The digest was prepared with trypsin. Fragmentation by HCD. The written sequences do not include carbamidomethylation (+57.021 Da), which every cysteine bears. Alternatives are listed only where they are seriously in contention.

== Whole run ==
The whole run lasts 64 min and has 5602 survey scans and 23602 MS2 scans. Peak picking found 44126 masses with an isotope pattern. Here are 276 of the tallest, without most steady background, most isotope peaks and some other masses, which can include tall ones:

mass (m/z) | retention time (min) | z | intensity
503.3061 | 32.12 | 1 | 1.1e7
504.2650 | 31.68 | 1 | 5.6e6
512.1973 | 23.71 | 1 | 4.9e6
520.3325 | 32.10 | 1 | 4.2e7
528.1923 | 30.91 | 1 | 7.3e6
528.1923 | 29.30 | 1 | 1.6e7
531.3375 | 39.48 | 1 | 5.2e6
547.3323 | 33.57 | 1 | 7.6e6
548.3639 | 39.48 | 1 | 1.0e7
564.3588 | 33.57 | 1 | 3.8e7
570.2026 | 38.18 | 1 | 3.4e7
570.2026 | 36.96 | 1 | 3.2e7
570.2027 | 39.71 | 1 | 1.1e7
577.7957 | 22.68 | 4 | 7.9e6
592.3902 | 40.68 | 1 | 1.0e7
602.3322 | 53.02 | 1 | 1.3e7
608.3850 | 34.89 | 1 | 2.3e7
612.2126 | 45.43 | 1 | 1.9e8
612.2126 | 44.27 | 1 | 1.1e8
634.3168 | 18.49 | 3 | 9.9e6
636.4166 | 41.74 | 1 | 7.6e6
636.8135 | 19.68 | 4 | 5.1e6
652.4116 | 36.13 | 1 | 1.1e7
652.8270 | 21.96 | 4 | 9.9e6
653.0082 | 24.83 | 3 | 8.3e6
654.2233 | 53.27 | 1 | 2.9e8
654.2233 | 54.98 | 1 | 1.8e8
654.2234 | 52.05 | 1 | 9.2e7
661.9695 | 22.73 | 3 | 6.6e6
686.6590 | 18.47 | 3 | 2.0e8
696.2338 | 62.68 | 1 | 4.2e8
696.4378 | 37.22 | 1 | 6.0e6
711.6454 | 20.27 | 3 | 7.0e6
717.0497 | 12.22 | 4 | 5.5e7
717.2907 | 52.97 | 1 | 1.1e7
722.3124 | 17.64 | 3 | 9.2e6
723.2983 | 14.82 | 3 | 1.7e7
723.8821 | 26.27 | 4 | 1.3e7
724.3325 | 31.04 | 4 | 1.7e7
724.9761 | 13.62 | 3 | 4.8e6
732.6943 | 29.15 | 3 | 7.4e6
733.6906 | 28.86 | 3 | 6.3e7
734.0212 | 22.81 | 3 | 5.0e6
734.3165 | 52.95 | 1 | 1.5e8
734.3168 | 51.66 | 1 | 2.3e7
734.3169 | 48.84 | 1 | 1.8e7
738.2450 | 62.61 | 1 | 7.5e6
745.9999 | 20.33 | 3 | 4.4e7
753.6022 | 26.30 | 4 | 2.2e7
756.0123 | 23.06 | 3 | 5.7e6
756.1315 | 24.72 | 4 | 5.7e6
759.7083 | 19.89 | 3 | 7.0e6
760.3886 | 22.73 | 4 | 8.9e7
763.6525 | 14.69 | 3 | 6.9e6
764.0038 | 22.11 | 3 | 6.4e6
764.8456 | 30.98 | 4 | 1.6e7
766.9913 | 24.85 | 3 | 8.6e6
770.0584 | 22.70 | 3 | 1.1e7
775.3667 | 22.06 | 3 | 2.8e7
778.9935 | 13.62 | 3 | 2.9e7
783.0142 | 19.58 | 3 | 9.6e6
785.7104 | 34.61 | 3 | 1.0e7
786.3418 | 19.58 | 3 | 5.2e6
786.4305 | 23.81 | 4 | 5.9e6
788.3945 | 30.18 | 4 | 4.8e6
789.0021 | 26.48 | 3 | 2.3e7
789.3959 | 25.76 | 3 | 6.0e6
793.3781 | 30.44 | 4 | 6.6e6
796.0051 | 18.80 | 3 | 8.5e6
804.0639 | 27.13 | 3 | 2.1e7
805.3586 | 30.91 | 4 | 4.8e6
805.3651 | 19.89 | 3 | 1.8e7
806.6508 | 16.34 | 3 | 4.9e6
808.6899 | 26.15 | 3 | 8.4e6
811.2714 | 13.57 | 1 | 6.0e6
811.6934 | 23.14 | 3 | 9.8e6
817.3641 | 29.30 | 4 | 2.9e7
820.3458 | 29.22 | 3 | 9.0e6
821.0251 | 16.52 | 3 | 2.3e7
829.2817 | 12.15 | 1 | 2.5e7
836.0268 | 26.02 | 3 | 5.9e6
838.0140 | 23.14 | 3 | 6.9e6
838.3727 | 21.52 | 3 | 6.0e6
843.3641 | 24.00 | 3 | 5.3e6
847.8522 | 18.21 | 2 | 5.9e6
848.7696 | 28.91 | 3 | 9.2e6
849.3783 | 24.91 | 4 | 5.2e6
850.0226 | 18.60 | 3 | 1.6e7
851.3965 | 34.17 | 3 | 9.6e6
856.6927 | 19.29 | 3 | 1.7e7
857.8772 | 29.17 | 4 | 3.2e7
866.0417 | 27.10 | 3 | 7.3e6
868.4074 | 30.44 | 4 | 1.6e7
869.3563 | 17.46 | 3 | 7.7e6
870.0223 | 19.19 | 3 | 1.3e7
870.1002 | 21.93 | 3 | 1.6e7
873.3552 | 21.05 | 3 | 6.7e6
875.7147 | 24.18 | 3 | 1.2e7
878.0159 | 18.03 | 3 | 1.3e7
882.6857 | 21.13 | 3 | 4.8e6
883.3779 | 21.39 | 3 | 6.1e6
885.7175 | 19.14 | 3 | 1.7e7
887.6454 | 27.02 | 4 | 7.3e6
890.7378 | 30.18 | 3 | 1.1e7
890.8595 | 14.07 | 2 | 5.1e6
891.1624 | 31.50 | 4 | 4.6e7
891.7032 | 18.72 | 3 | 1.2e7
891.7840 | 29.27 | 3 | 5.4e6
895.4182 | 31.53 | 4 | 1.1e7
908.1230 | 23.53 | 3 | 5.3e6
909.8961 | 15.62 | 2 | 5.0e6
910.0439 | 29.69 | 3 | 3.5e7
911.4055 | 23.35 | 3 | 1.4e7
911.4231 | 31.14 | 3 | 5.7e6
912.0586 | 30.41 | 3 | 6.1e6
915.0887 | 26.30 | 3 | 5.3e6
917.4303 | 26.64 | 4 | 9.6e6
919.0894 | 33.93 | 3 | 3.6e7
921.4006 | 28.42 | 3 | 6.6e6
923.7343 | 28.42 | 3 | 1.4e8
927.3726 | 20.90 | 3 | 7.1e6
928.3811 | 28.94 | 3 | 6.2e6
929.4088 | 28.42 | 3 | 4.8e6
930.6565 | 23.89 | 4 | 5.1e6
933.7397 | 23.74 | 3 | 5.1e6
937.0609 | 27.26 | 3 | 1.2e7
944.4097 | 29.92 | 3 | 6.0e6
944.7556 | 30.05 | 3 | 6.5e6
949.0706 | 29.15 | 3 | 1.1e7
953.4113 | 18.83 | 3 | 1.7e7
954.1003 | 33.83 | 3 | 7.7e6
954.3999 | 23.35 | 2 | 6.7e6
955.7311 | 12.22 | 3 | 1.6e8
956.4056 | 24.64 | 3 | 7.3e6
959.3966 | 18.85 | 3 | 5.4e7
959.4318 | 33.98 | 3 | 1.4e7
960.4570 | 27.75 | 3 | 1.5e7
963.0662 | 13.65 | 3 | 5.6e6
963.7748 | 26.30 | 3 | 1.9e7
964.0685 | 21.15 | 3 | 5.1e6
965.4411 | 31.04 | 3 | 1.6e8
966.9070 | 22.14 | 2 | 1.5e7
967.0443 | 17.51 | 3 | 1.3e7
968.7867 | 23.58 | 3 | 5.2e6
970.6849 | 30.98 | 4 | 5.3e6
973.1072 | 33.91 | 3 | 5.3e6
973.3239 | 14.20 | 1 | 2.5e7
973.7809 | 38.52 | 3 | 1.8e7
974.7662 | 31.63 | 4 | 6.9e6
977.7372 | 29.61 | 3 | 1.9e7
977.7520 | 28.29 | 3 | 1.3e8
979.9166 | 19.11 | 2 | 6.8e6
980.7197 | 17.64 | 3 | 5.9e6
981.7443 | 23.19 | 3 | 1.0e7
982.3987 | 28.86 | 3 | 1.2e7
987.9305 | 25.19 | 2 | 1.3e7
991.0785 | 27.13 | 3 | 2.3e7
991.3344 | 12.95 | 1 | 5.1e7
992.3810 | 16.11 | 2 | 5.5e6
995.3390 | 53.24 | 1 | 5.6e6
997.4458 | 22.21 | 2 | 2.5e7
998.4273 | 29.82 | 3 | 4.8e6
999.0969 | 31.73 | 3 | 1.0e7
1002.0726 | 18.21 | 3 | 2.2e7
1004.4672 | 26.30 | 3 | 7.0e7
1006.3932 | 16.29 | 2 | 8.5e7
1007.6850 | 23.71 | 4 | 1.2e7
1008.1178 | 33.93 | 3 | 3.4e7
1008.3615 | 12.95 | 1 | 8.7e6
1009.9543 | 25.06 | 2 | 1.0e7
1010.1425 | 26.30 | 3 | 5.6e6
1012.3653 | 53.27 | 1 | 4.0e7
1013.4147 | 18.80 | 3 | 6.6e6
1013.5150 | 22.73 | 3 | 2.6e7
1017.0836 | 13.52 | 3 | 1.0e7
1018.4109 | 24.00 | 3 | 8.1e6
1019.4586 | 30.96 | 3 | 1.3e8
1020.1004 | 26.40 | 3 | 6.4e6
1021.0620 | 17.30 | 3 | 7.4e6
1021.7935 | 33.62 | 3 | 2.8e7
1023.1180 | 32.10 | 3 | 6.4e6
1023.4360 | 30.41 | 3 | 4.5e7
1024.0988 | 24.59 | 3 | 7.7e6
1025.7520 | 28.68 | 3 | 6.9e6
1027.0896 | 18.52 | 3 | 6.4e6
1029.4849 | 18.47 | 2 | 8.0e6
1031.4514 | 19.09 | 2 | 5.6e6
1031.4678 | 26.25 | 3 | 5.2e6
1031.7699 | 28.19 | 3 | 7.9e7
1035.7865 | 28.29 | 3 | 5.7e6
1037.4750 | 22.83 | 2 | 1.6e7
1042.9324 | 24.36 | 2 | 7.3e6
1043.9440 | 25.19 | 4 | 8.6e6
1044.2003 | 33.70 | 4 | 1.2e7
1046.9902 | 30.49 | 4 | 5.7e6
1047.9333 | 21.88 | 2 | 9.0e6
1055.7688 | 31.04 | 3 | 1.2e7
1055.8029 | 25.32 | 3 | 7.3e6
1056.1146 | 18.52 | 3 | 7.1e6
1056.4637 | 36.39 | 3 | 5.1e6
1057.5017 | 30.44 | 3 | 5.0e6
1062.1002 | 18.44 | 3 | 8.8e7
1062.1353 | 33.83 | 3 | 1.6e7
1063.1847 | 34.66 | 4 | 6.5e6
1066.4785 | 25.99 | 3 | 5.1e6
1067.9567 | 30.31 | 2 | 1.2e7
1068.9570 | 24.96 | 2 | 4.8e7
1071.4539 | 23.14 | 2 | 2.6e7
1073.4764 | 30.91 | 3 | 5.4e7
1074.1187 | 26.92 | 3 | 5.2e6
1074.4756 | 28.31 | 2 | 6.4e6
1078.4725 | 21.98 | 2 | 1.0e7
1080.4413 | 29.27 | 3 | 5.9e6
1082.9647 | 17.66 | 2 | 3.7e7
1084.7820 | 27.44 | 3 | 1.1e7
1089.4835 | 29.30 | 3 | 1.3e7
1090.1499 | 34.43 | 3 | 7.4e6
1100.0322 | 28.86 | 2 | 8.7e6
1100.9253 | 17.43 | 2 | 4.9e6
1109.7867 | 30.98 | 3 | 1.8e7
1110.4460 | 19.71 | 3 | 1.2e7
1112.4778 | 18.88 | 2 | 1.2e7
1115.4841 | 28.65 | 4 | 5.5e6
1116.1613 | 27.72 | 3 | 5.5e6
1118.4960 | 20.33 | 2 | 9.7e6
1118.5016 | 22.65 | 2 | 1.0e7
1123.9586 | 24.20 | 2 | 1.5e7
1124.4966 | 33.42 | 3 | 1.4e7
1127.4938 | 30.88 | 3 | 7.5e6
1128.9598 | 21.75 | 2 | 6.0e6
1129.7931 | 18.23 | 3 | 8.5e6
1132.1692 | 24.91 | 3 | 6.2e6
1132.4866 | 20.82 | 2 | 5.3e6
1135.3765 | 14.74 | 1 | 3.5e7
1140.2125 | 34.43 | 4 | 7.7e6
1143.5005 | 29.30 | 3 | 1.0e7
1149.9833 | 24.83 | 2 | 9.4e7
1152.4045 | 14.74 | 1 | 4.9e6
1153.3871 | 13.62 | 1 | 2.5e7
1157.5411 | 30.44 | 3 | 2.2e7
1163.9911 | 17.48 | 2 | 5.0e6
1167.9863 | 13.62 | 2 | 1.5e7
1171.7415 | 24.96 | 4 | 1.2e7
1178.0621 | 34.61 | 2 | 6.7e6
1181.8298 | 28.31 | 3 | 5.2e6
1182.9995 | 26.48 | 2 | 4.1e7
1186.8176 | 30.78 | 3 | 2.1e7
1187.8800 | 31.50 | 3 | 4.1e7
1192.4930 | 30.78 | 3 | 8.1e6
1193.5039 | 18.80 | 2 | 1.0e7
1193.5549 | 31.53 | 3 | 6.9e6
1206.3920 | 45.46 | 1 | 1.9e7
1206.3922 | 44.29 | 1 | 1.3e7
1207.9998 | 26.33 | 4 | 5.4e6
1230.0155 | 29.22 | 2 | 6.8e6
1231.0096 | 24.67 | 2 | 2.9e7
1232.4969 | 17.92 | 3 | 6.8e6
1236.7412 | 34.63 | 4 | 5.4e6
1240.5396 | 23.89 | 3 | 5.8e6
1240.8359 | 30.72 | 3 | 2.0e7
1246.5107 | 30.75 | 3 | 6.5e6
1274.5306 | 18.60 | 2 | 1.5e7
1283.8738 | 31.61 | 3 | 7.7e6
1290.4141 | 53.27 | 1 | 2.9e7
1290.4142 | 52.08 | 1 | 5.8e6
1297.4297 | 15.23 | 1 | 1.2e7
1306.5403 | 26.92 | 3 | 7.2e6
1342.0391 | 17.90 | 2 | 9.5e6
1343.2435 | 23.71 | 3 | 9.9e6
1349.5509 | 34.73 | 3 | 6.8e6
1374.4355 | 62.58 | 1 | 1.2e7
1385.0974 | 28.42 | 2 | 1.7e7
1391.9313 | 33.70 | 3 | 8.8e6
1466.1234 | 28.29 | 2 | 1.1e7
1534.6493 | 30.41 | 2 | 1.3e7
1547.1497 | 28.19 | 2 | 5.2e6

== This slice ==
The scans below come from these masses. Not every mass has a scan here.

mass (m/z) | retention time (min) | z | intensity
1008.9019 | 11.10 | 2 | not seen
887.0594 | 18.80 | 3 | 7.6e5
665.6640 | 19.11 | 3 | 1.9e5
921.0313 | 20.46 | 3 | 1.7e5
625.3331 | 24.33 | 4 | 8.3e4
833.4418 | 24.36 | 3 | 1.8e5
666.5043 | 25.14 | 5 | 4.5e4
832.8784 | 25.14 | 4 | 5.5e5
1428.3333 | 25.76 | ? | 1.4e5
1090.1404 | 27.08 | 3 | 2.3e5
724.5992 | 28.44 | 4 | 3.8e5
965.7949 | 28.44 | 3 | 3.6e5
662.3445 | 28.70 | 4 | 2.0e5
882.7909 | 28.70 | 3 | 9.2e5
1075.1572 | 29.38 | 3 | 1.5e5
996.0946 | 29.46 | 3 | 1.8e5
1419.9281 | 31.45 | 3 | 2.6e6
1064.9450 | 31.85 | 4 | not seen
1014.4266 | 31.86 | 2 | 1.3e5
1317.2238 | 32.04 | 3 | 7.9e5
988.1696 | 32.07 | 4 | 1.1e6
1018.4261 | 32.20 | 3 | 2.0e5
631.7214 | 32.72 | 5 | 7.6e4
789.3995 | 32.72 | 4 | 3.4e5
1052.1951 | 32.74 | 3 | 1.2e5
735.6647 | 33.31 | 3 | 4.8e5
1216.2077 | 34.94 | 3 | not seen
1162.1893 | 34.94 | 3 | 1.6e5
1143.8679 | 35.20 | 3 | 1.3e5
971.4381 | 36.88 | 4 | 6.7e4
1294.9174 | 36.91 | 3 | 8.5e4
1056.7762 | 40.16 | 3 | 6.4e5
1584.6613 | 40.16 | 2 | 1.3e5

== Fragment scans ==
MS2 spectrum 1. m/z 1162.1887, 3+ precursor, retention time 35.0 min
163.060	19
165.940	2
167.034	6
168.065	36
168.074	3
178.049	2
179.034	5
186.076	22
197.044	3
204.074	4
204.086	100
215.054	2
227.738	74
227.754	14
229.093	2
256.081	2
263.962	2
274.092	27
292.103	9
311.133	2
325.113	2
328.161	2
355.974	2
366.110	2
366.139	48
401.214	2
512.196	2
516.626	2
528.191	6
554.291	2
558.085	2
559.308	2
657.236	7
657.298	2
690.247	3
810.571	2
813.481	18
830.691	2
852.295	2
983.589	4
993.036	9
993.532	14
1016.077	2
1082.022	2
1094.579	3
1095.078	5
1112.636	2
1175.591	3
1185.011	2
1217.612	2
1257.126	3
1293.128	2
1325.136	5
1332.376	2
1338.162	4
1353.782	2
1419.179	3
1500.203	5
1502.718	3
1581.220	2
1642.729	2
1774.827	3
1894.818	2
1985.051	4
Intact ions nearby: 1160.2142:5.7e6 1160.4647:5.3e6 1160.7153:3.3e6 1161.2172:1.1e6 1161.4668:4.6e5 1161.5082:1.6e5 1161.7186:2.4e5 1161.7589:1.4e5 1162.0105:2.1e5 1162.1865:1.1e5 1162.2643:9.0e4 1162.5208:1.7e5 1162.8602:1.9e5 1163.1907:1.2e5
Top hit: NNVTEIQGIPGAASGLIK carrying about 1703 Da of N-glycan of unsettled composition 90%
Assigned peaks:
813.481 → y(9)
983.589 → y(11)
1353.782 → y(14)
229.093 → b(2)
328.161 → b(3)
311.133 → b(3)-NH3
168.065 → HexNAc-2H2O oxonium
186.076 → HexNAc-H2O oxonium
204.086 → HexNAc oxonium
366.139 → HexHexNAc oxonium
528.191 → Hex2HexNAc oxonium
993.036 → Y1++
1094.579 → Y2++
1175.591 → Y3++
1985.051 → Y1
993.532 → Y1++ isotope
1095.078 → Y2++ isotope

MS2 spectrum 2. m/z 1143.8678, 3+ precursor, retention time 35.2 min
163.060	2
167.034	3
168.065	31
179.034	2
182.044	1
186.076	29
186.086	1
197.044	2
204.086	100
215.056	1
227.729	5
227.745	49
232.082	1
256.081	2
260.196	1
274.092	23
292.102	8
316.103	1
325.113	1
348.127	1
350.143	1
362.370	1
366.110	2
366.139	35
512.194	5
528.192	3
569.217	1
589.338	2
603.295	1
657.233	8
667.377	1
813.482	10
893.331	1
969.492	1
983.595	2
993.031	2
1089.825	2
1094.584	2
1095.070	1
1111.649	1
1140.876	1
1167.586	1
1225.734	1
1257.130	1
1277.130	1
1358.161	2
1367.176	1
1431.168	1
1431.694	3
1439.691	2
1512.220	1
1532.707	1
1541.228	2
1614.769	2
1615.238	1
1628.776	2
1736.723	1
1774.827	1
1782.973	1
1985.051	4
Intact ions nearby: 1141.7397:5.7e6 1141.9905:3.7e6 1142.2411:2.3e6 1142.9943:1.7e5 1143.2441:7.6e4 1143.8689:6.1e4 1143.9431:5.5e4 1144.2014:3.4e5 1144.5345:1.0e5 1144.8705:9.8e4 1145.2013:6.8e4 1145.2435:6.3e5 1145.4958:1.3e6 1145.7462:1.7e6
Top hit: NNVTEIQGIPGAASGLIK carrying about 1648 Da of N-glycan of unsettled composition 90%
Assigned peaks:
260.196 → y(2)
813.482 → y(9)
983.595 → y(11)
1111.649 → y(12)
969.492 → b(9)
168.065 → HexNAc-2H2O oxonium
186.076 → HexNAc-H2O oxonium
204.086 → HexNAc oxonium
366.139 → HexHexNAc oxonium
512.194 → HexHexNAcFuc oxonium
528.192 → Hex2HexNAc oxonium
993.031 → Y1++
1094.584 → Y2++
1167.586 → Y2+Fuc++
1985.051 → Y1
186.086 → internal QG

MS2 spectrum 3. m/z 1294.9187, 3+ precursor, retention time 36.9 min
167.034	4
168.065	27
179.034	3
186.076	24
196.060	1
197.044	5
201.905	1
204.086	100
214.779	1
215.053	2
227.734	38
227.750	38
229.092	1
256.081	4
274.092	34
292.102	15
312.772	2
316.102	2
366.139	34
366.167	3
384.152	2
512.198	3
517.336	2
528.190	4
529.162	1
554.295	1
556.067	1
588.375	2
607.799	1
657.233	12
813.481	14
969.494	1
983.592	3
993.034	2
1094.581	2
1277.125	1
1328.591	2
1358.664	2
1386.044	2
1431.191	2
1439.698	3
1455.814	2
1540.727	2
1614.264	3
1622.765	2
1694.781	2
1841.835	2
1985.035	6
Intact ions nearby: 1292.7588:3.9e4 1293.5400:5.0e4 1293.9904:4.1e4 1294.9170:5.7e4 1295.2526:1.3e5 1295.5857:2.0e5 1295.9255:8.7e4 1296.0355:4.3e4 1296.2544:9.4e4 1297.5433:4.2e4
Top hit: NN[Glycan:HexNAc5Hex4Fuc1NeuAc1]VTEIQGIPGAASGLIK 90%
Assigned peaks:
517.336 → y(5)
588.375 → y(6)
813.481 → y(9)
983.592 → y(11)
229.092 → b(2)
969.494 → b(9)
168.065 → HexNAc-2H2O oxonium
186.076 → HexNAc-H2O oxonium
204.086 → HexNAc oxonium
274.092 → NeuAc-H2O oxonium
292.102 → NeuAc oxonium
366.139 → HexHexNAc oxonium
512.198 → HexHexNAcFuc oxonium
528.190 → Hex2HexNAc oxonium
657.233 → HexHexNAcNeuAc oxonium
993.034 → Y1++
1094.581 → Y2++
1985.035 → Y1

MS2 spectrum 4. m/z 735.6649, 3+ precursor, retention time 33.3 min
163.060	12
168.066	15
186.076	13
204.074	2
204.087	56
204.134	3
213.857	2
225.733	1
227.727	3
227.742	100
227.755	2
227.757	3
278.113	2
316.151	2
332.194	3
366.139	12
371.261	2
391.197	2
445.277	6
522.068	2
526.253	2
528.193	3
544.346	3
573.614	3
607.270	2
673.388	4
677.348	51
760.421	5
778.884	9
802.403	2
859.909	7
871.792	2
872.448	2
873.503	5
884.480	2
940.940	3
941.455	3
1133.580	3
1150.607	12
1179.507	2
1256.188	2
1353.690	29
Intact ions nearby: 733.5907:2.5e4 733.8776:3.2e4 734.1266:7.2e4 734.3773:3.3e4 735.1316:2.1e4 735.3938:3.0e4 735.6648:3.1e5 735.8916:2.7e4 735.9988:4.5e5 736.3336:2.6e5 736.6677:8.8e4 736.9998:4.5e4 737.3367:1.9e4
Top hit: YN[Glycan:HexNAc2Hex4]LSEVLQGK 90%
Assigned peaks:
204.134 → y(2)
332.194 → y(3)
445.277 → y(4)
544.346 → y(5)
673.388 → y(6)
760.421 → y(7)
873.503 → y(8)
278.113 → b(2)
391.197 → b(3)
607.270 → b(5)
802.403 → b(7)-NH3
168.066 → HexNAc-2H2O oxonium
186.076 → HexNAc-H2O oxonium
204.087 → HexNAc oxonium
366.139 → HexHexNAc oxonium
528.193 → Hex2HexNAc oxonium
573.614 → Y3+++
677.348 → Y1++
778.884 → Y2++
859.909 → Y3++
940.940 → Y4++
1150.607 → Y0
1353.690 → Y1
316.151 → internal SEV

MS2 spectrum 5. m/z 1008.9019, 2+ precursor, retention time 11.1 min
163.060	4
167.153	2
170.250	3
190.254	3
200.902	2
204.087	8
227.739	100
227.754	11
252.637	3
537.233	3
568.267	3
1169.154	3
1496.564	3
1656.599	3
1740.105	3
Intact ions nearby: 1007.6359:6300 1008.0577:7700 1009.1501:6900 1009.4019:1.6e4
Top hit: not identified

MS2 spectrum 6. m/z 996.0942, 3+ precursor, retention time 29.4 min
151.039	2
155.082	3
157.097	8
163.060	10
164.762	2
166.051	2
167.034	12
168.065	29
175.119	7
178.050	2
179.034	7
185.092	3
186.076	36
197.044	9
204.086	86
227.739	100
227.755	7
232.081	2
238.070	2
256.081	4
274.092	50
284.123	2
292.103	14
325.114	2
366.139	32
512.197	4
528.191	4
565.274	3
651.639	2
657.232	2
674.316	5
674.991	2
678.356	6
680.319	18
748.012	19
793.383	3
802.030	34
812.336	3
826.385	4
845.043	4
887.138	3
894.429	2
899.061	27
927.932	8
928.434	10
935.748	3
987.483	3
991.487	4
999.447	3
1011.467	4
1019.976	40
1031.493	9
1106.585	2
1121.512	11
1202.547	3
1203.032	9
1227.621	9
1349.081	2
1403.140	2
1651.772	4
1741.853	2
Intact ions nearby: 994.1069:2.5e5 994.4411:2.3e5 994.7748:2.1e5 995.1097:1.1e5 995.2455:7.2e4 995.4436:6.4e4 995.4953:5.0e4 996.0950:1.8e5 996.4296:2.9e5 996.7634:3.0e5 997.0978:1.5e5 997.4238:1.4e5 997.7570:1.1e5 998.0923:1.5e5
Top hit: SPGPEETNPVHTDIFQDR, carrying O-linked sugar of composition HexNAc1Hex1NeuAc2 (+947.323 Da) at an undetermined site 90%
Assigned peaks:
175.119 → y(1)
565.274 → y(4)
678.356 → y(5)
793.383 → y(6)
894.429 → y(7)
1031.493 → y(8)
1227.621 → y(10)
927.932 → y(16)++
185.092 → b(2)
812.336 → b(8)
157.097 → a(2)
168.065 → HexNAc-2H2O oxonium
186.076 → HexNAc-H2O oxonium
204.086 → HexNAc oxonium
274.092 → NeuAc-H2O oxonium
292.103 → NeuAc oxonium
366.139 → HexHexNAc oxonium
657.232 → HexHexNAcNeuAc oxonium
680.319 → Y0+++
748.012 → Y1+++
1019.976 → Y0++
1121.512 → Y1++
155.082 → internal PG
284.123 → internal GPE
928.434 → y(16)++ isotope

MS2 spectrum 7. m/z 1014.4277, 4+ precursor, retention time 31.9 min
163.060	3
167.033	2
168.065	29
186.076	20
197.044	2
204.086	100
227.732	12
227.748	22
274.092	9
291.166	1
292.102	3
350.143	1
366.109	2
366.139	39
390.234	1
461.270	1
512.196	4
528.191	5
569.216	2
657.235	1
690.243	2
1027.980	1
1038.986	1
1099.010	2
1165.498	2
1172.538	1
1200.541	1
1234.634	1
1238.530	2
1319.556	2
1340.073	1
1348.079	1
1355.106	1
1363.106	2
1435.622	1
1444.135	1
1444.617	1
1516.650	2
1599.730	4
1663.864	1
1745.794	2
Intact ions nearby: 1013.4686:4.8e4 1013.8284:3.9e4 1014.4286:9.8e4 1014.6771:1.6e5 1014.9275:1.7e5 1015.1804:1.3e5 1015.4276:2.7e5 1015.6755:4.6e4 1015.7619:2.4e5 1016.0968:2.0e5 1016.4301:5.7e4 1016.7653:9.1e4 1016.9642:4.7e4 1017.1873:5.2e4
Top hit: no peptide assigned

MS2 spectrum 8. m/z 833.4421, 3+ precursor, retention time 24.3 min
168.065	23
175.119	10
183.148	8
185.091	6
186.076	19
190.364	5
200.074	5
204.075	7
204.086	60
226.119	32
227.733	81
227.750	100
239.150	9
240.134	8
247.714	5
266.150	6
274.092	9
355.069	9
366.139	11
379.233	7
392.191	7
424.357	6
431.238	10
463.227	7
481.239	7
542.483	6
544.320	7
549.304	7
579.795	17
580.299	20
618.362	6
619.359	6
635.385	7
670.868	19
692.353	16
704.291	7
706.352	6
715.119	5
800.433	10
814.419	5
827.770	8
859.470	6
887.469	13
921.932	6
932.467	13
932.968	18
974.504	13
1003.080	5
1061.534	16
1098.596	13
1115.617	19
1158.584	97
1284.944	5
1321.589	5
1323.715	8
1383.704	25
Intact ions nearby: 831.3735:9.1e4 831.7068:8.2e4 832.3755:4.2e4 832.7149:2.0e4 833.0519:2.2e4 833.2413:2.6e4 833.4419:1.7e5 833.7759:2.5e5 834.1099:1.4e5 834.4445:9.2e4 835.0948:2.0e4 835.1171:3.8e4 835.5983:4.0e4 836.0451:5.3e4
Top hit: QKPAPLPPAGSAPQPSSSQQIQQR 90%
Assigned peaks:
175.119 → y(1)
431.238 → y(3)
544.320 → y(4)
800.433 → y(6)
887.469 → y(7)
974.504 → y(8)
1061.534 → y(9)
1158.584 → y(10)
579.795 → y(10)++
1383.704 → y(12)
692.353 → y(12)++
932.467 → y(18)++
635.385 → b(6)
1115.617 → b(12)
670.868 → b(14)++
239.150 → b(2)-H2O
240.134 → b(2)-NH3
618.362 → b(6)-NH3
1098.596 → b(12)-NH3
549.304 → b(12)-H2O++
1323.715 → b(14)-NH3
827.770 → precursor-NH3+++
185.091 → internal PS
226.119 → internal PQ
266.150 → internal PAP
379.233 → internal PAPL
481.239 → internal PPAGSA
580.299 → y(10)++ isotope
932.968 → y(18)++ isotope

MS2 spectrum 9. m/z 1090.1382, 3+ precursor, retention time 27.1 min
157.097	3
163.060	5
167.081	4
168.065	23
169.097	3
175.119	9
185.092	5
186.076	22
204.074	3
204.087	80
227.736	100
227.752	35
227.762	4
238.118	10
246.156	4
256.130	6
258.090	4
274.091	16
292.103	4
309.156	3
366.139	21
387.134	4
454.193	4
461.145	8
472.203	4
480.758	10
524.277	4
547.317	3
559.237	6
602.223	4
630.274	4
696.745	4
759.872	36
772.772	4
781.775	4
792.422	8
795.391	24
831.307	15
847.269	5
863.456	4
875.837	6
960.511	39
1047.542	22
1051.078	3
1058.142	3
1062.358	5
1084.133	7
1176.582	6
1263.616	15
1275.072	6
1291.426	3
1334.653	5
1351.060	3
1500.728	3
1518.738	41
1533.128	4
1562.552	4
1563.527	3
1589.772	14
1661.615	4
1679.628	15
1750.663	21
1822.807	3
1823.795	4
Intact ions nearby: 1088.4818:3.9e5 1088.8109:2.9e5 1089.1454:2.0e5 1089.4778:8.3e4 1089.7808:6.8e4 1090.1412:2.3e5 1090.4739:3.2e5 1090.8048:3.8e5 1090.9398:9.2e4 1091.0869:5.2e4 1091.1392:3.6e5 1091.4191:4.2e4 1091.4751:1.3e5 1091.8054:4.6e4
Top hit: GEGGCPCESGAGGDTSTVAPSASESPAGSTSTLAR 90%
Assigned peaks:
175.119 → y(1)
246.156 → y(2)
547.317 → y(5)
792.422 → y(8)
863.456 → y(9)
960.511 → y(10)
480.758 → y(10)++
1047.542 → y(11)
524.277 → y(11)++
1176.582 → y(12)
1263.616 → y(13)
1334.653 → y(14)
1518.738 → y(16)
759.872 → y(16)++
1589.772 → y(17)
795.391 → y(17)++
461.145 → b(5)
847.269 → b(8)
1062.358 → b(11)
1291.426 → b(14)
1679.628 → b(18)
1750.663 → b(19)
1500.728 → y(16)-H2O
1562.552 → b(17)-H2O
1661.615 → b(18)-H2O
1084.133 → precursor-H2O+++
157.097 → internal PS-CO
167.081 → internal PS-H2O
169.097 → internal AP
185.092 → internal PS
238.118 → internal APS-H2O
256.130 → internal APS
258.090 → internal CP
387.134 → internal PCE
472.203 → internal PSASE
559.237 → internal PSASES
602.223 → internal PCESGA

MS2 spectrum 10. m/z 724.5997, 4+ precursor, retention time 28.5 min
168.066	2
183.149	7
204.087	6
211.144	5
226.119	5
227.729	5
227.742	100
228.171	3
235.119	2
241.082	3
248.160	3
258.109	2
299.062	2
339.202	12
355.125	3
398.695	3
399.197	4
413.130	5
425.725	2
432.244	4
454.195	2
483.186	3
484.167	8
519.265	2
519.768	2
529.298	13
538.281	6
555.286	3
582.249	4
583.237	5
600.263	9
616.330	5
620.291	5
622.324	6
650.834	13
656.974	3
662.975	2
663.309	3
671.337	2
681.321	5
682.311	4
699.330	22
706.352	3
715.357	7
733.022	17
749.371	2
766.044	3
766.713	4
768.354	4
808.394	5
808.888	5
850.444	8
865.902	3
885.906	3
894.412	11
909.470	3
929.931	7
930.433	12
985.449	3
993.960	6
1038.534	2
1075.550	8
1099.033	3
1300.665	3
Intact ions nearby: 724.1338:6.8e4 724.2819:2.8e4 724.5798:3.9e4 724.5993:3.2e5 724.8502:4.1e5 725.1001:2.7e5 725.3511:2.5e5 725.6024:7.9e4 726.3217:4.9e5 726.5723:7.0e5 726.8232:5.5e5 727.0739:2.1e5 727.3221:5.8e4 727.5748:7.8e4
Top hit: QEN[Deamidated]GAVVPLQAGDGEEGPAPQPHSPPSTK 95%
Assigned peaks:
248.160 → y(2)
432.244 → y(4)
529.298 → y(5)
616.330 → y(6)
850.444 → y(8)
425.725 → y(8)++
1075.550 → y(10)
538.281 → y(10)++
622.324 → y(12)++
1300.665 → y(13)
650.834 → y(13)++
715.357 → y(14)++
808.394 → y(16)++
865.902 → y(17)++
894.412 → y(18)++
929.931 → y(19)++
620.291 → y(19)+++
993.960 → y(20)++
662.975 → y(20)+++
1099.033 → y(22)++
733.022 → y(22)+++
766.044 → y(23)+++
258.109 → b(2)
600.263 → b(6)
699.330 → b(7)
909.470 → b(9)
706.352 → y(14)-H2O++
885.906 → y(18)-NH3++
985.449 → y(20)-NH3++
241.082 → b(2)-NH3
355.125 → b(3)-H2O
413.130 → b(4)-NH3
483.186 → b(5)-H2O
484.167 → b(5)-NH3
582.249 → b(6)-H2O
583.237 → b(6)-NH3
681.321 → b(7)-H2O
682.311 → b(7)-NH3
671.337 → a(7)
183.149 → internal PL-CO
211.144 → internal PL
226.119 → internal PQ
235.119 → internal PH
339.202 → internal PLQ
663.309 → y(20)+++ isotope
808.888 → y(16)++ isotope
930.433 → y(19)++ isotope

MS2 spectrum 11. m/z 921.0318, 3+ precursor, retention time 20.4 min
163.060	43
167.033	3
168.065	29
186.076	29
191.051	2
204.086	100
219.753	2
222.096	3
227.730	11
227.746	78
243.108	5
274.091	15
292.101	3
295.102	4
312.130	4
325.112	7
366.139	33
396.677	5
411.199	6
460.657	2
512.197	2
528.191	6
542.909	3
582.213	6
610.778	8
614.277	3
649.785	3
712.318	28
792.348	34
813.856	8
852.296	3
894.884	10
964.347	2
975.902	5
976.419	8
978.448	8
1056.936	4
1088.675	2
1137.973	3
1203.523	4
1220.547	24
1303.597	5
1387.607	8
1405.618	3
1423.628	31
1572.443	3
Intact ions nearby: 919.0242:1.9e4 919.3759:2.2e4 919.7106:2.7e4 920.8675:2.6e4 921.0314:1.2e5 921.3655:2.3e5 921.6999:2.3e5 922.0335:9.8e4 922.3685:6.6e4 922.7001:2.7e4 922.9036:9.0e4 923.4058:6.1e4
Top hit: NQSVPLSCCR carrying about 1541 Da of N-glycan of unsettled composition 90%
Assigned peaks:
582.213 → y(4)
792.348 → y(6)
396.677 → y(6)++
978.448 → y(8)
243.108 → b(2)
312.130 → b(3)-H2O
411.199 → b(4)-H2O
168.065 → HexNAc-2H2O oxonium
186.076 → HexNAc-H2O oxonium
204.086 → HexNAc oxonium
366.139 → HexHexNAc oxonium
528.191 → Hex2HexNAc oxonium
542.909 → Y2+++
610.778 → Y0++
712.318 → Y1++
813.856 → Y2++
894.884 → Y3++
975.902 → Y4++
1056.936 → Y5++
1220.547 → Y0
1423.628 → Y1

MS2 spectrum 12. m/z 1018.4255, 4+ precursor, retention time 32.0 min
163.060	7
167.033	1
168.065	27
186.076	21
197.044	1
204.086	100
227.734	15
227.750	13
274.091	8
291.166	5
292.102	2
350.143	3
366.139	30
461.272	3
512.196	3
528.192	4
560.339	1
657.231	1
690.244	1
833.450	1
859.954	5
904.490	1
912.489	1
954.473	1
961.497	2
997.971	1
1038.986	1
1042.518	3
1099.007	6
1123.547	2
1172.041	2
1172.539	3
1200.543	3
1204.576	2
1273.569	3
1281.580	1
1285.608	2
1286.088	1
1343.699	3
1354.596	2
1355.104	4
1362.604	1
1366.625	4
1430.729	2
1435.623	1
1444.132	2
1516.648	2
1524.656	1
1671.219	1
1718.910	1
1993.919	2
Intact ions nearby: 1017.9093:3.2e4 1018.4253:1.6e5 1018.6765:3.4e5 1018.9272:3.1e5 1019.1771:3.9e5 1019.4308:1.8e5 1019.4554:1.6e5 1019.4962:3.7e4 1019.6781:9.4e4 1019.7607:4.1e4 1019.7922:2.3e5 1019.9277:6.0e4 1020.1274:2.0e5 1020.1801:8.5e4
Top hit: TNSTCSPNLDACLVAVSGK, glycosylated (about 2077 Da of glycan, composition uncertain) 90%
Assigned peaks:
291.166 → y(3)
461.272 → y(5)
560.339 → y(6)
833.450 → y(8)
904.490 → y(9)
1343.699 → y(13)
1430.729 → y(14)
1516.648 → b(14)-NH3
168.065 → HexNAc-2H2O oxonium
186.076 → HexNAc-H2O oxonium
204.086 → HexNAc oxonium
366.139 → HexHexNAc oxonium
512.196 → HexHexNAcFuc oxonium
528.192 → Hex2HexNAc oxonium
1099.007 → Y1++
1172.041 → Y1+Fuc++
1200.543 → Y2++
1273.569 → Y2+Fuc++
1281.580 → Y3++
1362.604 → Y4++
1993.919 → Y0
1172.539 → Y1+Fuc++ isotope

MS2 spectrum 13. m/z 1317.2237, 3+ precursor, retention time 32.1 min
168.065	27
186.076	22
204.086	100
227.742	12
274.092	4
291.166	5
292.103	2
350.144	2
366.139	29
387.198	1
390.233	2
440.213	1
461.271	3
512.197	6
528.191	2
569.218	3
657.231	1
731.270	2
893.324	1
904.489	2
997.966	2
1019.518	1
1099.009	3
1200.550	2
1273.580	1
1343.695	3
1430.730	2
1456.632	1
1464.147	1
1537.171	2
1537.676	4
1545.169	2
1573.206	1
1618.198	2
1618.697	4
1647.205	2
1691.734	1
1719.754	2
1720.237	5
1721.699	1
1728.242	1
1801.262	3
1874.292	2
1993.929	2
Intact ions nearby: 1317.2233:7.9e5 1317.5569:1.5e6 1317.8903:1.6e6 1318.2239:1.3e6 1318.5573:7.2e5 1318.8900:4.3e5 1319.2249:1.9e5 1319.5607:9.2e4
Top hit: TNSTCSPNLDACLVAVSGK with an N-glycan of about 1956 Da, composition not settled 90%
Assigned peaks:
291.166 → y(3)
390.233 → y(4)
461.271 → y(5)
904.489 → y(9)
1019.518 → y(10)
1343.695 → y(13)
1430.730 → y(14)
731.270 → b(7)-NH3
168.065 → HexNAc-2H2O oxonium
186.076 → HexNAc-H2O oxonium
204.086 → HexNAc oxonium
366.139 → HexHexNAc oxonium
512.197 → HexHexNAcFuc oxonium
528.191 → Hex2HexNAc oxonium
1099.009 → Y1++
1200.550 → Y2++
1273.580 → Y2+Fuc++
1993.929 → Y0
440.213 → internal PNLD

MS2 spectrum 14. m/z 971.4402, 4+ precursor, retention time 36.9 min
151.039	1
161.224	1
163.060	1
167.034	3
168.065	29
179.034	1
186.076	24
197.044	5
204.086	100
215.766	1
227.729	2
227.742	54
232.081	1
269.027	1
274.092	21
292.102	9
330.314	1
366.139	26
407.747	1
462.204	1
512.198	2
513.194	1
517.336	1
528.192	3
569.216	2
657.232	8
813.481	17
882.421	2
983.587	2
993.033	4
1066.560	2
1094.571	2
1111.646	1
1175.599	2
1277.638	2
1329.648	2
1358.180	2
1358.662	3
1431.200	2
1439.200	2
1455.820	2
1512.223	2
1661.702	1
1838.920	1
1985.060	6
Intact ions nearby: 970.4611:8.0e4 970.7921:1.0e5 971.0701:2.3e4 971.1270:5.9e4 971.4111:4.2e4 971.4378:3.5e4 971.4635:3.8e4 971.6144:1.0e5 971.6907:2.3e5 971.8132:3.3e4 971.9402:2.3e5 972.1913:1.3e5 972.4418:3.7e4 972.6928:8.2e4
Top hit: NN[Glycan:HexNAc5Hex4Fuc1NeuAc1]VTEIQGIPGAASGLIK 90%
Assigned peaks:
517.336 → y(5)
813.481 → y(9)
983.587 → y(11)
1111.646 → y(12)
1066.560 → b(10)
168.065 → HexNAc-2H2O oxonium
186.076 → HexNAc-H2O oxonium
204.086 → HexNAc oxonium
274.092 → NeuAc-H2O oxonium
292.102 → NeuAc oxonium
366.139 → HexHexNAc oxonium
512.198 → HexHexNAcFuc oxonium
528.192 → Hex2HexNAc oxonium
657.232 → HexHexNAcNeuAc oxonium
993.033 → Y1++
1094.571 → Y2++
1175.599 → Y3++
1985.060 → Y1

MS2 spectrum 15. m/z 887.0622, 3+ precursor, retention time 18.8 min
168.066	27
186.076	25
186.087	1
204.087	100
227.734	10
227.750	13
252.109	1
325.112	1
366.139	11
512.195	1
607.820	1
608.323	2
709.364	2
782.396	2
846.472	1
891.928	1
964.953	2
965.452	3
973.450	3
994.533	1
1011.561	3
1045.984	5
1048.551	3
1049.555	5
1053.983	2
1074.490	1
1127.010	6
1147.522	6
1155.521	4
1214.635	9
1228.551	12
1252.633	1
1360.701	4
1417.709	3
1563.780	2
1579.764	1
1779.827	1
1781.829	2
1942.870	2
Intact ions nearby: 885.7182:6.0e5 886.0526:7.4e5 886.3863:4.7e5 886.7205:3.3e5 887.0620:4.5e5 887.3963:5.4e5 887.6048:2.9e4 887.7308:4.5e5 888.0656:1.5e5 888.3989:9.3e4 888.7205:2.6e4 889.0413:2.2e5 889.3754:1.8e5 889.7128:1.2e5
Top hit: no confident match

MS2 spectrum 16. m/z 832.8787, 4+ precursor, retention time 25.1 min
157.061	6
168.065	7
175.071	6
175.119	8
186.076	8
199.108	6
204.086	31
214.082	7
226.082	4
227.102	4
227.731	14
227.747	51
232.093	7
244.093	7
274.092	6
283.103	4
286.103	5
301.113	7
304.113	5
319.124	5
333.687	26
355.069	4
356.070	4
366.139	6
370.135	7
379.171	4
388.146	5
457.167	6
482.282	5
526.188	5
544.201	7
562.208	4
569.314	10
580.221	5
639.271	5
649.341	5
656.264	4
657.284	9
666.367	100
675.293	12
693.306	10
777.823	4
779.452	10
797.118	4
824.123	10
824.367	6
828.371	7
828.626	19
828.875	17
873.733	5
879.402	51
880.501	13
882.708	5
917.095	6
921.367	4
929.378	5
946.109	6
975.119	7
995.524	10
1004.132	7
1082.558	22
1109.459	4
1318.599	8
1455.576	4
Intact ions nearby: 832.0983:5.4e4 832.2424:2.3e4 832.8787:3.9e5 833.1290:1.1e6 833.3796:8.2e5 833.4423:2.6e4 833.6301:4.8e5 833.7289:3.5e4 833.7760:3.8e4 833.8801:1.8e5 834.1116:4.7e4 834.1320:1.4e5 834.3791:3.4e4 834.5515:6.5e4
Top hit: SGSSSSSIPESQSNHSNQSDSGVSDTLPSGHIR 90%
Assigned peaks:
175.119 → y(1)
482.282 → y(4)
569.314 → y(5)
666.367 → y(6)
333.687 → y(6)++
779.452 → y(7)
880.501 → y(8)
995.524 → y(9)
1082.558 → y(10)
1318.599 → y(25)++
879.402 → y(25)+++
917.095 → y(26)+++
946.109 → y(27)+++
975.119 → y(28)+++
1004.132 → y(29)+++
232.093 → b(3)
319.124 → b(4)
580.221 → b(7)
693.306 → b(8)
649.341 → y(6)-NH3
214.082 → b(3)-H2O
301.113 → b(4)-H2O
388.146 → b(5)-H2O
562.208 → b(7)-H2O
675.293 → b(8)-H2O
828.371 → precursor-H2O++++
828.626 → precursor-NH3++++
157.061 → internal SS-H2O
175.071 → internal SS
199.108 → internal PE-CO
227.102 → internal PE
286.103 → internal SDT-H2O
304.113 → internal SDT
379.171 → internal PSGH
828.875 → precursor-NH3++++ isotope

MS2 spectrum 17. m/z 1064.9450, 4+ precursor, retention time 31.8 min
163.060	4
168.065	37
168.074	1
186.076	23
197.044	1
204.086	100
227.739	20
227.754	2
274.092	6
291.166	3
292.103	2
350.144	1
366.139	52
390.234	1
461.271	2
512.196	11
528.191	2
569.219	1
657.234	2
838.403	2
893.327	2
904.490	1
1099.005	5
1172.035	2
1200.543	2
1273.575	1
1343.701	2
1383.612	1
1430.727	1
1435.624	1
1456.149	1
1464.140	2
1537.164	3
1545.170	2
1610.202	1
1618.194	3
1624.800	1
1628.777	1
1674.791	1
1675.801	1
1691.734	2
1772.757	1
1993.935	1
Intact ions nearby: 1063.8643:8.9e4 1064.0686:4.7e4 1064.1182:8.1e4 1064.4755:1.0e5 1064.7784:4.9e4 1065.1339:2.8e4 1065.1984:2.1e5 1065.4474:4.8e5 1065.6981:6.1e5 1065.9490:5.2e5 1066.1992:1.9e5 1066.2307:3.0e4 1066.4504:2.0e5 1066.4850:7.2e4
Top hit: TN[Glycan:HexNAc5Hex5Fuc1NeuAc1]STCSPNLDACLVAVSGK 90%
Assigned peaks:
291.166 → y(3)
390.234 → y(4)
461.271 → y(5)
904.490 → y(9)
1343.701 → y(13)
1430.727 → y(14)
1674.791 → y(16)-NH3
168.065 → HexNAc-2H2O oxonium
186.076 → HexNAc-H2O oxonium
204.086 → HexNAc oxonium
274.092 → NeuAc-H2O oxonium
292.103 → NeuAc oxonium
366.139 → HexHexNAc oxonium
512.196 → HexHexNAcFuc oxonium
528.191 → Hex2HexNAc oxonium
657.234 → HexHexNAcNeuAc oxonium
1099.005 → Y1++
1172.035 → Y1+Fuc++
1200.543 → Y2++
1273.575 → Y2+Fuc++
1993.935 → Y0
1675.801 → y(16)-NH3 isotope

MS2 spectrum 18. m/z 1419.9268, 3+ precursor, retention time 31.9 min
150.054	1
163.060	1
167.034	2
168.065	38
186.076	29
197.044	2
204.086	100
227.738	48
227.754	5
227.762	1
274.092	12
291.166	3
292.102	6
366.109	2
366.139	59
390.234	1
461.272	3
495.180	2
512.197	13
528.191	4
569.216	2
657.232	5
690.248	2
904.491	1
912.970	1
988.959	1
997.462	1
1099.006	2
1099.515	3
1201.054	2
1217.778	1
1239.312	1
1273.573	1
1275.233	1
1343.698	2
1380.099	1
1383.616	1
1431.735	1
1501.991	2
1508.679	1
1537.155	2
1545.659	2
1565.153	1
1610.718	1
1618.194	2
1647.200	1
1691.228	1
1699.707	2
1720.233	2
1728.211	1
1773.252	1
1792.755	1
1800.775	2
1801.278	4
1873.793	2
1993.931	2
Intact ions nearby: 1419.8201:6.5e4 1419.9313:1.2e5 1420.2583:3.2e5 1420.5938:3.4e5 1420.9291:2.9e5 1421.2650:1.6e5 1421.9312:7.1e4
Top hit: TN[Glycan:HexNAc5Hex5Fuc1NeuAc1]STCSPNLDACLVAVSGK via the M+1 peak 90%
Assigned peaks:
291.166 → y(3)
390.234 → y(4)
461.272 → y(5)
904.491 → y(9)
1343.698 → y(13)
168.065 → HexNAc-2H2O oxonium
186.076 → HexNAc-H2O oxonium
204.086 → HexNAc oxonium
274.092 → NeuAc-H2O oxonium
292.102 → NeuAc oxonium
366.139 → HexHexNAc oxonium
512.197 → HexHexNAcFuc oxonium
528.191 → Hex2HexNAc oxonium
657.232 → HexHexNAcNeuAc oxonium
997.462 → Y0++
1099.006 → Y1++
1273.573 → Y2+Fuc++
1993.931 → Y0
1099.515 → Y1++ isotope

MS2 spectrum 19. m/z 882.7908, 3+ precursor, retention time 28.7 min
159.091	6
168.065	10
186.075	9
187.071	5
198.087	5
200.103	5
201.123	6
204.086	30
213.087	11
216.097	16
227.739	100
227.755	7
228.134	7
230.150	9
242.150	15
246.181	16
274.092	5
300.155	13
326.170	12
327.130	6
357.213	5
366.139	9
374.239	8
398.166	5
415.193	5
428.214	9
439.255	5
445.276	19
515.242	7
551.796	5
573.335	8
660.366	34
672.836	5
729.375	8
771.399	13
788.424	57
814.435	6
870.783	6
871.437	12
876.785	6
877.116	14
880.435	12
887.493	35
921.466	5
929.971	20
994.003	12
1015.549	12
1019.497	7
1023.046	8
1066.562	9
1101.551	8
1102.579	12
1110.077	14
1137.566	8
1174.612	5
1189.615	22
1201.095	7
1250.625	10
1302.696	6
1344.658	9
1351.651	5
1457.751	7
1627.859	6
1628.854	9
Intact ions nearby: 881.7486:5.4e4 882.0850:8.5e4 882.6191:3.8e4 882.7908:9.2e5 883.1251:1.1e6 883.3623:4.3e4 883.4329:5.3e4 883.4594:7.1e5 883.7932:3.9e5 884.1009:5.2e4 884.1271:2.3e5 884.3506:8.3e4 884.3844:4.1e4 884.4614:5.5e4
Top hit: ADIQSSSTTKPDILSSQVQSQAQVK 99%
Assigned peaks:
246.181 → y(2)
374.239 → y(3)
445.276 → y(4)
573.335 → y(5)
660.366 → y(6)
788.424 → y(7)
887.493 → y(8)
1015.549 → y(9)
1102.579 → y(10)
551.796 → y(10)++
1189.615 → y(11)
1302.696 → y(12)
1627.859 → y(15)
814.435 → y(15)++
1023.046 → y(19)++
1066.562 → y(20)++
1110.077 → y(21)++
187.071 → b(2)
300.155 → b(3)
428.214 → b(4)
515.242 → b(5)
1019.497 → b(10)
1344.658 → b(13)
672.836 → b(13)++
1457.751 → b(14)
729.375 → b(14)++
880.435 → b(17)++
929.971 → b(18)++
994.003 → b(19)++
1101.551 → b(21)++
1201.095 → b(23)++
1250.625 → b(24)++
357.213 → y(3)-NH3
771.399 → y(7)-NH3
871.437 → b(17)-H2O++
921.466 → b(18)-NH3++
876.785 → precursor-H2O+++
877.116 → precursor-NH3+++
198.087 → internal QS-H2O
200.103 → internal QA
201.123 → internal LS
213.087 → internal PD
216.097 → internal QS
228.134 → internal QV
230.150 → internal TK
242.150 → internal IQ
326.170 → internal PDI
415.193 → internal QSQA
439.255 → internal PDIL
1628.854 → y(15) isotope

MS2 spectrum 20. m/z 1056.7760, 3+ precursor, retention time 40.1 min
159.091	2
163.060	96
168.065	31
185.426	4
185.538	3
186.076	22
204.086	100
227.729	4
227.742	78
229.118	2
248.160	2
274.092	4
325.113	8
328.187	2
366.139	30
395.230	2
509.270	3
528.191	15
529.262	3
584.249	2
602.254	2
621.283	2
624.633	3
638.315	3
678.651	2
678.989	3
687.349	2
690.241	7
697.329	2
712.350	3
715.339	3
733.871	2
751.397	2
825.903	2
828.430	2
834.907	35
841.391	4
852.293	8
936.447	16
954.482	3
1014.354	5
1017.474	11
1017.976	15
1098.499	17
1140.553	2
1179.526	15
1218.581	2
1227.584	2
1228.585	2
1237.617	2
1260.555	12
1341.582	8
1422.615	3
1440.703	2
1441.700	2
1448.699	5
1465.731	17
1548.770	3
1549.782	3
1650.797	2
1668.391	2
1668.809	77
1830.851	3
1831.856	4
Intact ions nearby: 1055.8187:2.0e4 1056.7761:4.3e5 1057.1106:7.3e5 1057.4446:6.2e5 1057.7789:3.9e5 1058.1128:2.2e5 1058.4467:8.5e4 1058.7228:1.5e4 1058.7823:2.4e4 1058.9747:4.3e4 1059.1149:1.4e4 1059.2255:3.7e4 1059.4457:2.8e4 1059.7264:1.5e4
Top hit: IDVNSWIEN[Glycan:HexNAc2Hex8]FTK 90%
Assigned peaks:
248.160 → y(2)
395.230 → y(3)
509.270 → y(4)
638.315 → y(5)
751.397 → y(6)
1237.617 → y(10)
229.118 → b(2)
328.187 → b(3)
529.262 → b(5)
715.339 → b(6)
828.430 → b(7)
1218.581 → b(10)
621.283 → y(5)-NH3
697.329 → b(6)-H2O
687.349 → a(6)
168.065 → HexNAc-2H2O oxonium
186.076 → HexNAc-H2O oxonium
204.086 → HexNAc oxonium
366.139 → HexHexNAc oxonium
528.191 → Hex2HexNAc oxonium
624.633 → Y2+++
678.651 → Y3+++
834.907 → Y1++
936.447 → Y2++
1017.474 → Y3++
1098.499 → Y4++
1179.526 → Y5++
1465.731 → Y0
1668.809 → Y1
159.091 → imm. W
678.989 → Y3+++ isotope
1017.976 → Y3++ isotope

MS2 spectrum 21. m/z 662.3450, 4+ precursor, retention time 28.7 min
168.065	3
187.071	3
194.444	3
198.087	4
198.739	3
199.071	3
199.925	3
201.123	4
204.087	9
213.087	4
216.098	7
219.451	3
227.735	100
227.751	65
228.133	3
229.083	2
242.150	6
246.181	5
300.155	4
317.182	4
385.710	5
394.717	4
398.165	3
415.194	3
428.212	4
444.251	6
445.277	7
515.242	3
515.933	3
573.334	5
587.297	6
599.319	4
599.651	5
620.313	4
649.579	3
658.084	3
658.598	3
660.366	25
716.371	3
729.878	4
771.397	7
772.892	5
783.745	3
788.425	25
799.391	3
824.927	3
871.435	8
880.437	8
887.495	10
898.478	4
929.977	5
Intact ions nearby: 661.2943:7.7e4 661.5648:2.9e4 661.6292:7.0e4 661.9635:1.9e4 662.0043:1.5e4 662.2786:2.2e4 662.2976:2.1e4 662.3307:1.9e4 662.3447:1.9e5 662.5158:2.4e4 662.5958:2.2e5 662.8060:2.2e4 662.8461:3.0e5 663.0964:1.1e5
Same neutral mass as scan 19, in a different charge state and at about the same time. Recurring here: that scan's b(17)++, b(18)++, y(2), y(4), y(5), y(6), y(7) and y(8).
Top hit: ADIQSSSTTKPDILSSQVQSQAQVK 90%
Assigned peaks:
246.181 → y(2)
445.277 → y(4)
573.334 → y(5)
660.366 → y(6)
788.425 → y(7)
394.717 → y(7)++
887.495 → y(8)
444.251 → y(8)++
187.071 → b(2)
300.155 → b(3)
428.212 → b(4)
515.242 → b(5)
772.892 → b(15)++
880.437 → b(17)++
929.977 → b(18)++
771.397 → y(7)-NH3
385.710 → y(7)-H2O++
871.435 → b(17)-H2O++
658.084 → precursor-NH3++++
415.194 → internal QSQA

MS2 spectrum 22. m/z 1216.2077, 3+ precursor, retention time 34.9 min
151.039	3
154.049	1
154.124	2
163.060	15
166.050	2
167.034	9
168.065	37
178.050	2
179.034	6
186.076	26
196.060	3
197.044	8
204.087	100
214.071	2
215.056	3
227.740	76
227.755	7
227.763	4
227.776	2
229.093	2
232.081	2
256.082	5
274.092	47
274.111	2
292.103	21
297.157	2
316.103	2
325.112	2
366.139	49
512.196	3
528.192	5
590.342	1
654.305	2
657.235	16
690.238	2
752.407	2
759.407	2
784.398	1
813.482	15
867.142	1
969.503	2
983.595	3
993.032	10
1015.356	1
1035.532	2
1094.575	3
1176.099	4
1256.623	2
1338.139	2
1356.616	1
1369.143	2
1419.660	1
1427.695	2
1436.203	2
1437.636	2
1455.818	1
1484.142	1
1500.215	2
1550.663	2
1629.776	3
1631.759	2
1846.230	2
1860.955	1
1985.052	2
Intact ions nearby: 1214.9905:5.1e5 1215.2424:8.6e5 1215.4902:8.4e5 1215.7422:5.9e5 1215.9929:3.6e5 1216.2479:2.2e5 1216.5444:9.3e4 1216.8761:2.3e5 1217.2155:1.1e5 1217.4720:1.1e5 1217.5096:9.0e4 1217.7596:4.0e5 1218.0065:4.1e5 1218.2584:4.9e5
Top hit: unidentified

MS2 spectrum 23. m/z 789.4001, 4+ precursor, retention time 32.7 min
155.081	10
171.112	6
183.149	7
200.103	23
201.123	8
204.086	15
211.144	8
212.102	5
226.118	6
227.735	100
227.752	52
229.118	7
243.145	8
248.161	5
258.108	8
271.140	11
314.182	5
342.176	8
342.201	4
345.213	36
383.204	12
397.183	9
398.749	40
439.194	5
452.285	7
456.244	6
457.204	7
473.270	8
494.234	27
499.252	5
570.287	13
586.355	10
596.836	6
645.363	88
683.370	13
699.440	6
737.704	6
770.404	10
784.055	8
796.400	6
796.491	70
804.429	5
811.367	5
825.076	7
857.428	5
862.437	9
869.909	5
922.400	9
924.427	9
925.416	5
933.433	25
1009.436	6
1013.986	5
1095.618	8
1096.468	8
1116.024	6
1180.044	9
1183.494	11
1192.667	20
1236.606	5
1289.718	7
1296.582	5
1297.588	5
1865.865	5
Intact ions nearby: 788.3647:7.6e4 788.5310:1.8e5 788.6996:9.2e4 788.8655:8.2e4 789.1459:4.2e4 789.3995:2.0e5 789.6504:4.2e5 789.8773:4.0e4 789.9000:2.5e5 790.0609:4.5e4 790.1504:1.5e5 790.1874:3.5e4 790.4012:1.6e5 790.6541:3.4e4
Top hit: GAAAADLLSSSPESQHGGTQPPGGGQPLLQPTK 99%
Assigned peaks:
248.161 → y(2)
345.213 → y(3)
473.270 → y(4)
586.355 → y(5)
699.440 → y(6)
796.491 → y(7)
398.749 → y(7)++
1095.618 → y(11)
1192.667 → y(12)
596.836 → y(12)++
1289.718 → y(13)
645.363 → y(13)++
737.704 → y(22)+++
1236.606 → y(25)++
862.437 → y(26)+++
200.103 → b(3)
271.140 → b(4)
342.176 → b(5)
457.204 → b(6)
570.287 → b(7)
683.370 → b(8)
770.404 → b(9)
857.428 → b(10)
1865.865 → b(20)
933.433 → b(20)++
1116.024 → b(25)++
1180.044 → b(26)++
456.244 → y(4)-NH3
439.194 → b(6)-H2O
924.427 → b(20)-H2O++
243.145 → a(4)
314.182 → a(5)
155.081 → internal PG
183.149 → internal PL-CO
201.123 → internal LS
211.144 → internal PL
212.102 → internal PGG
226.118 → internal QP
229.118 → internal DL
258.108 → internal AAD
342.201 → internal DLL
397.183 → internal PGGGQ
452.285 → internal QPLL
494.234 → internal PPGGGQ

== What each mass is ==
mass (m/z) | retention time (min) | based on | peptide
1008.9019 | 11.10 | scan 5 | unlabelled
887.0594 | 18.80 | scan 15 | unlabelled
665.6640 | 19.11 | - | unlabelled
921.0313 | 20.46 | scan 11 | NQSVPLSCCR, glycosylated (about 1541 Da of glycan, composition uncertain)
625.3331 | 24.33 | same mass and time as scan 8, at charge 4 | QKPAPLPPAGSAPQPSSSQQIQQR
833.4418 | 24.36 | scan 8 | QKPAPLPPAGSAPQPSSSQQIQQR
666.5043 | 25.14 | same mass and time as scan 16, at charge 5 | SGSSSSSIPESQSNHSNQSDSGVSDTLPSGHIR
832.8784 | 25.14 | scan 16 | SGSSSSSIPESQSNHSNQSDSGVSDTLPSGHIR
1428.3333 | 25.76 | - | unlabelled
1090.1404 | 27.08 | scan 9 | GEGGCPCESGAGGDTSTVAPSASESPAGSTSTLAR
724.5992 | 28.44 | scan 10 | QEN[Deamidated]GAVVPLQAGDGEEGPAPQPHSPPSTK
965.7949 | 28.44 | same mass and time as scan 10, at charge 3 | QEN[Deamidated]GAVVPLQAGDGEEGPAPQPHSPPSTK
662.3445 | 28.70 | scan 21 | ADIQSSSTTKPDILSSQVQSQAQVK
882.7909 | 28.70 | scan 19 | ADIQSSSTTKPDILSSQVQSQAQVK
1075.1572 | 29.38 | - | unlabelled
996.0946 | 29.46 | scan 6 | SPGPEETNPVHTDIFQDR plus O-linked sugar of composition HexNAc1Hex1NeuAc2 (+947.323 Da), site not determined
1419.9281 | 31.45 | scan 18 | TN[Glycan:HexNAc5Hex5Fuc1NeuAc1]STCSPNLDACLVAVSGK via the M+1 peak
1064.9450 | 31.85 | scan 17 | TN[Glycan:HexNAc5Hex5Fuc1NeuAc1]STCSPNLDACLVAVSGK
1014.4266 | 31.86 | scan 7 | unlabelled
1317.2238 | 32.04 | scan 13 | TNSTCSPNLDACLVAVSGK with an N-glycan of about 1956 Da, composition not settled
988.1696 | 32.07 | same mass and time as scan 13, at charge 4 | TNSTCSPNLDACLVAVSGK with an N-glycan of about 1956 Da, composition not settled
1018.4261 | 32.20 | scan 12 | TNSTCSPNLDACLVAVSGK, glycosylated (about 2077 Da of glycan, composition uncertain)
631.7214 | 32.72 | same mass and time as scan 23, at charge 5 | GAAAADLLSSSPESQHGGTQPPGGGQPLLQPTK
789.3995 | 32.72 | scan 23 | GAAAADLLSSSPESQHGGTQPPGGGQPLLQPTK
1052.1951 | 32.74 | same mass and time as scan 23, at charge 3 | GAAAADLLSSSPESQHGGTQPPGGGQPLLQPTK
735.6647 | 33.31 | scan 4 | YN[Glycan:HexNAc2Hex4]LSEVLQGK
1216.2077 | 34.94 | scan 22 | unlabelled
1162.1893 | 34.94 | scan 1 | NNVTEIQGIPGAASGLIK carrying about 1703 Da of N-glycan of unsettled composition
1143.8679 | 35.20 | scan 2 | NNVTEIQGIPGAASGLIK carrying about 1648 Da of N-glycan of unsettled composition
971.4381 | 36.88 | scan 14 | NN[Glycan:HexNAc5Hex4Fuc1NeuAc1]VTEIQGIPGAASGLIK
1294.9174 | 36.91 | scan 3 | NN[Glycan:HexNAc5Hex4Fuc1NeuAc1]VTEIQGIPGAASGLIK
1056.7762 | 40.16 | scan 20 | IDVNSWIEN[Glycan:HexNAc2Hex8]FTK
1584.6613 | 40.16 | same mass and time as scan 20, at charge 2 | IDVNSWIEN[Glycan:HexNAc2Hex8]FTK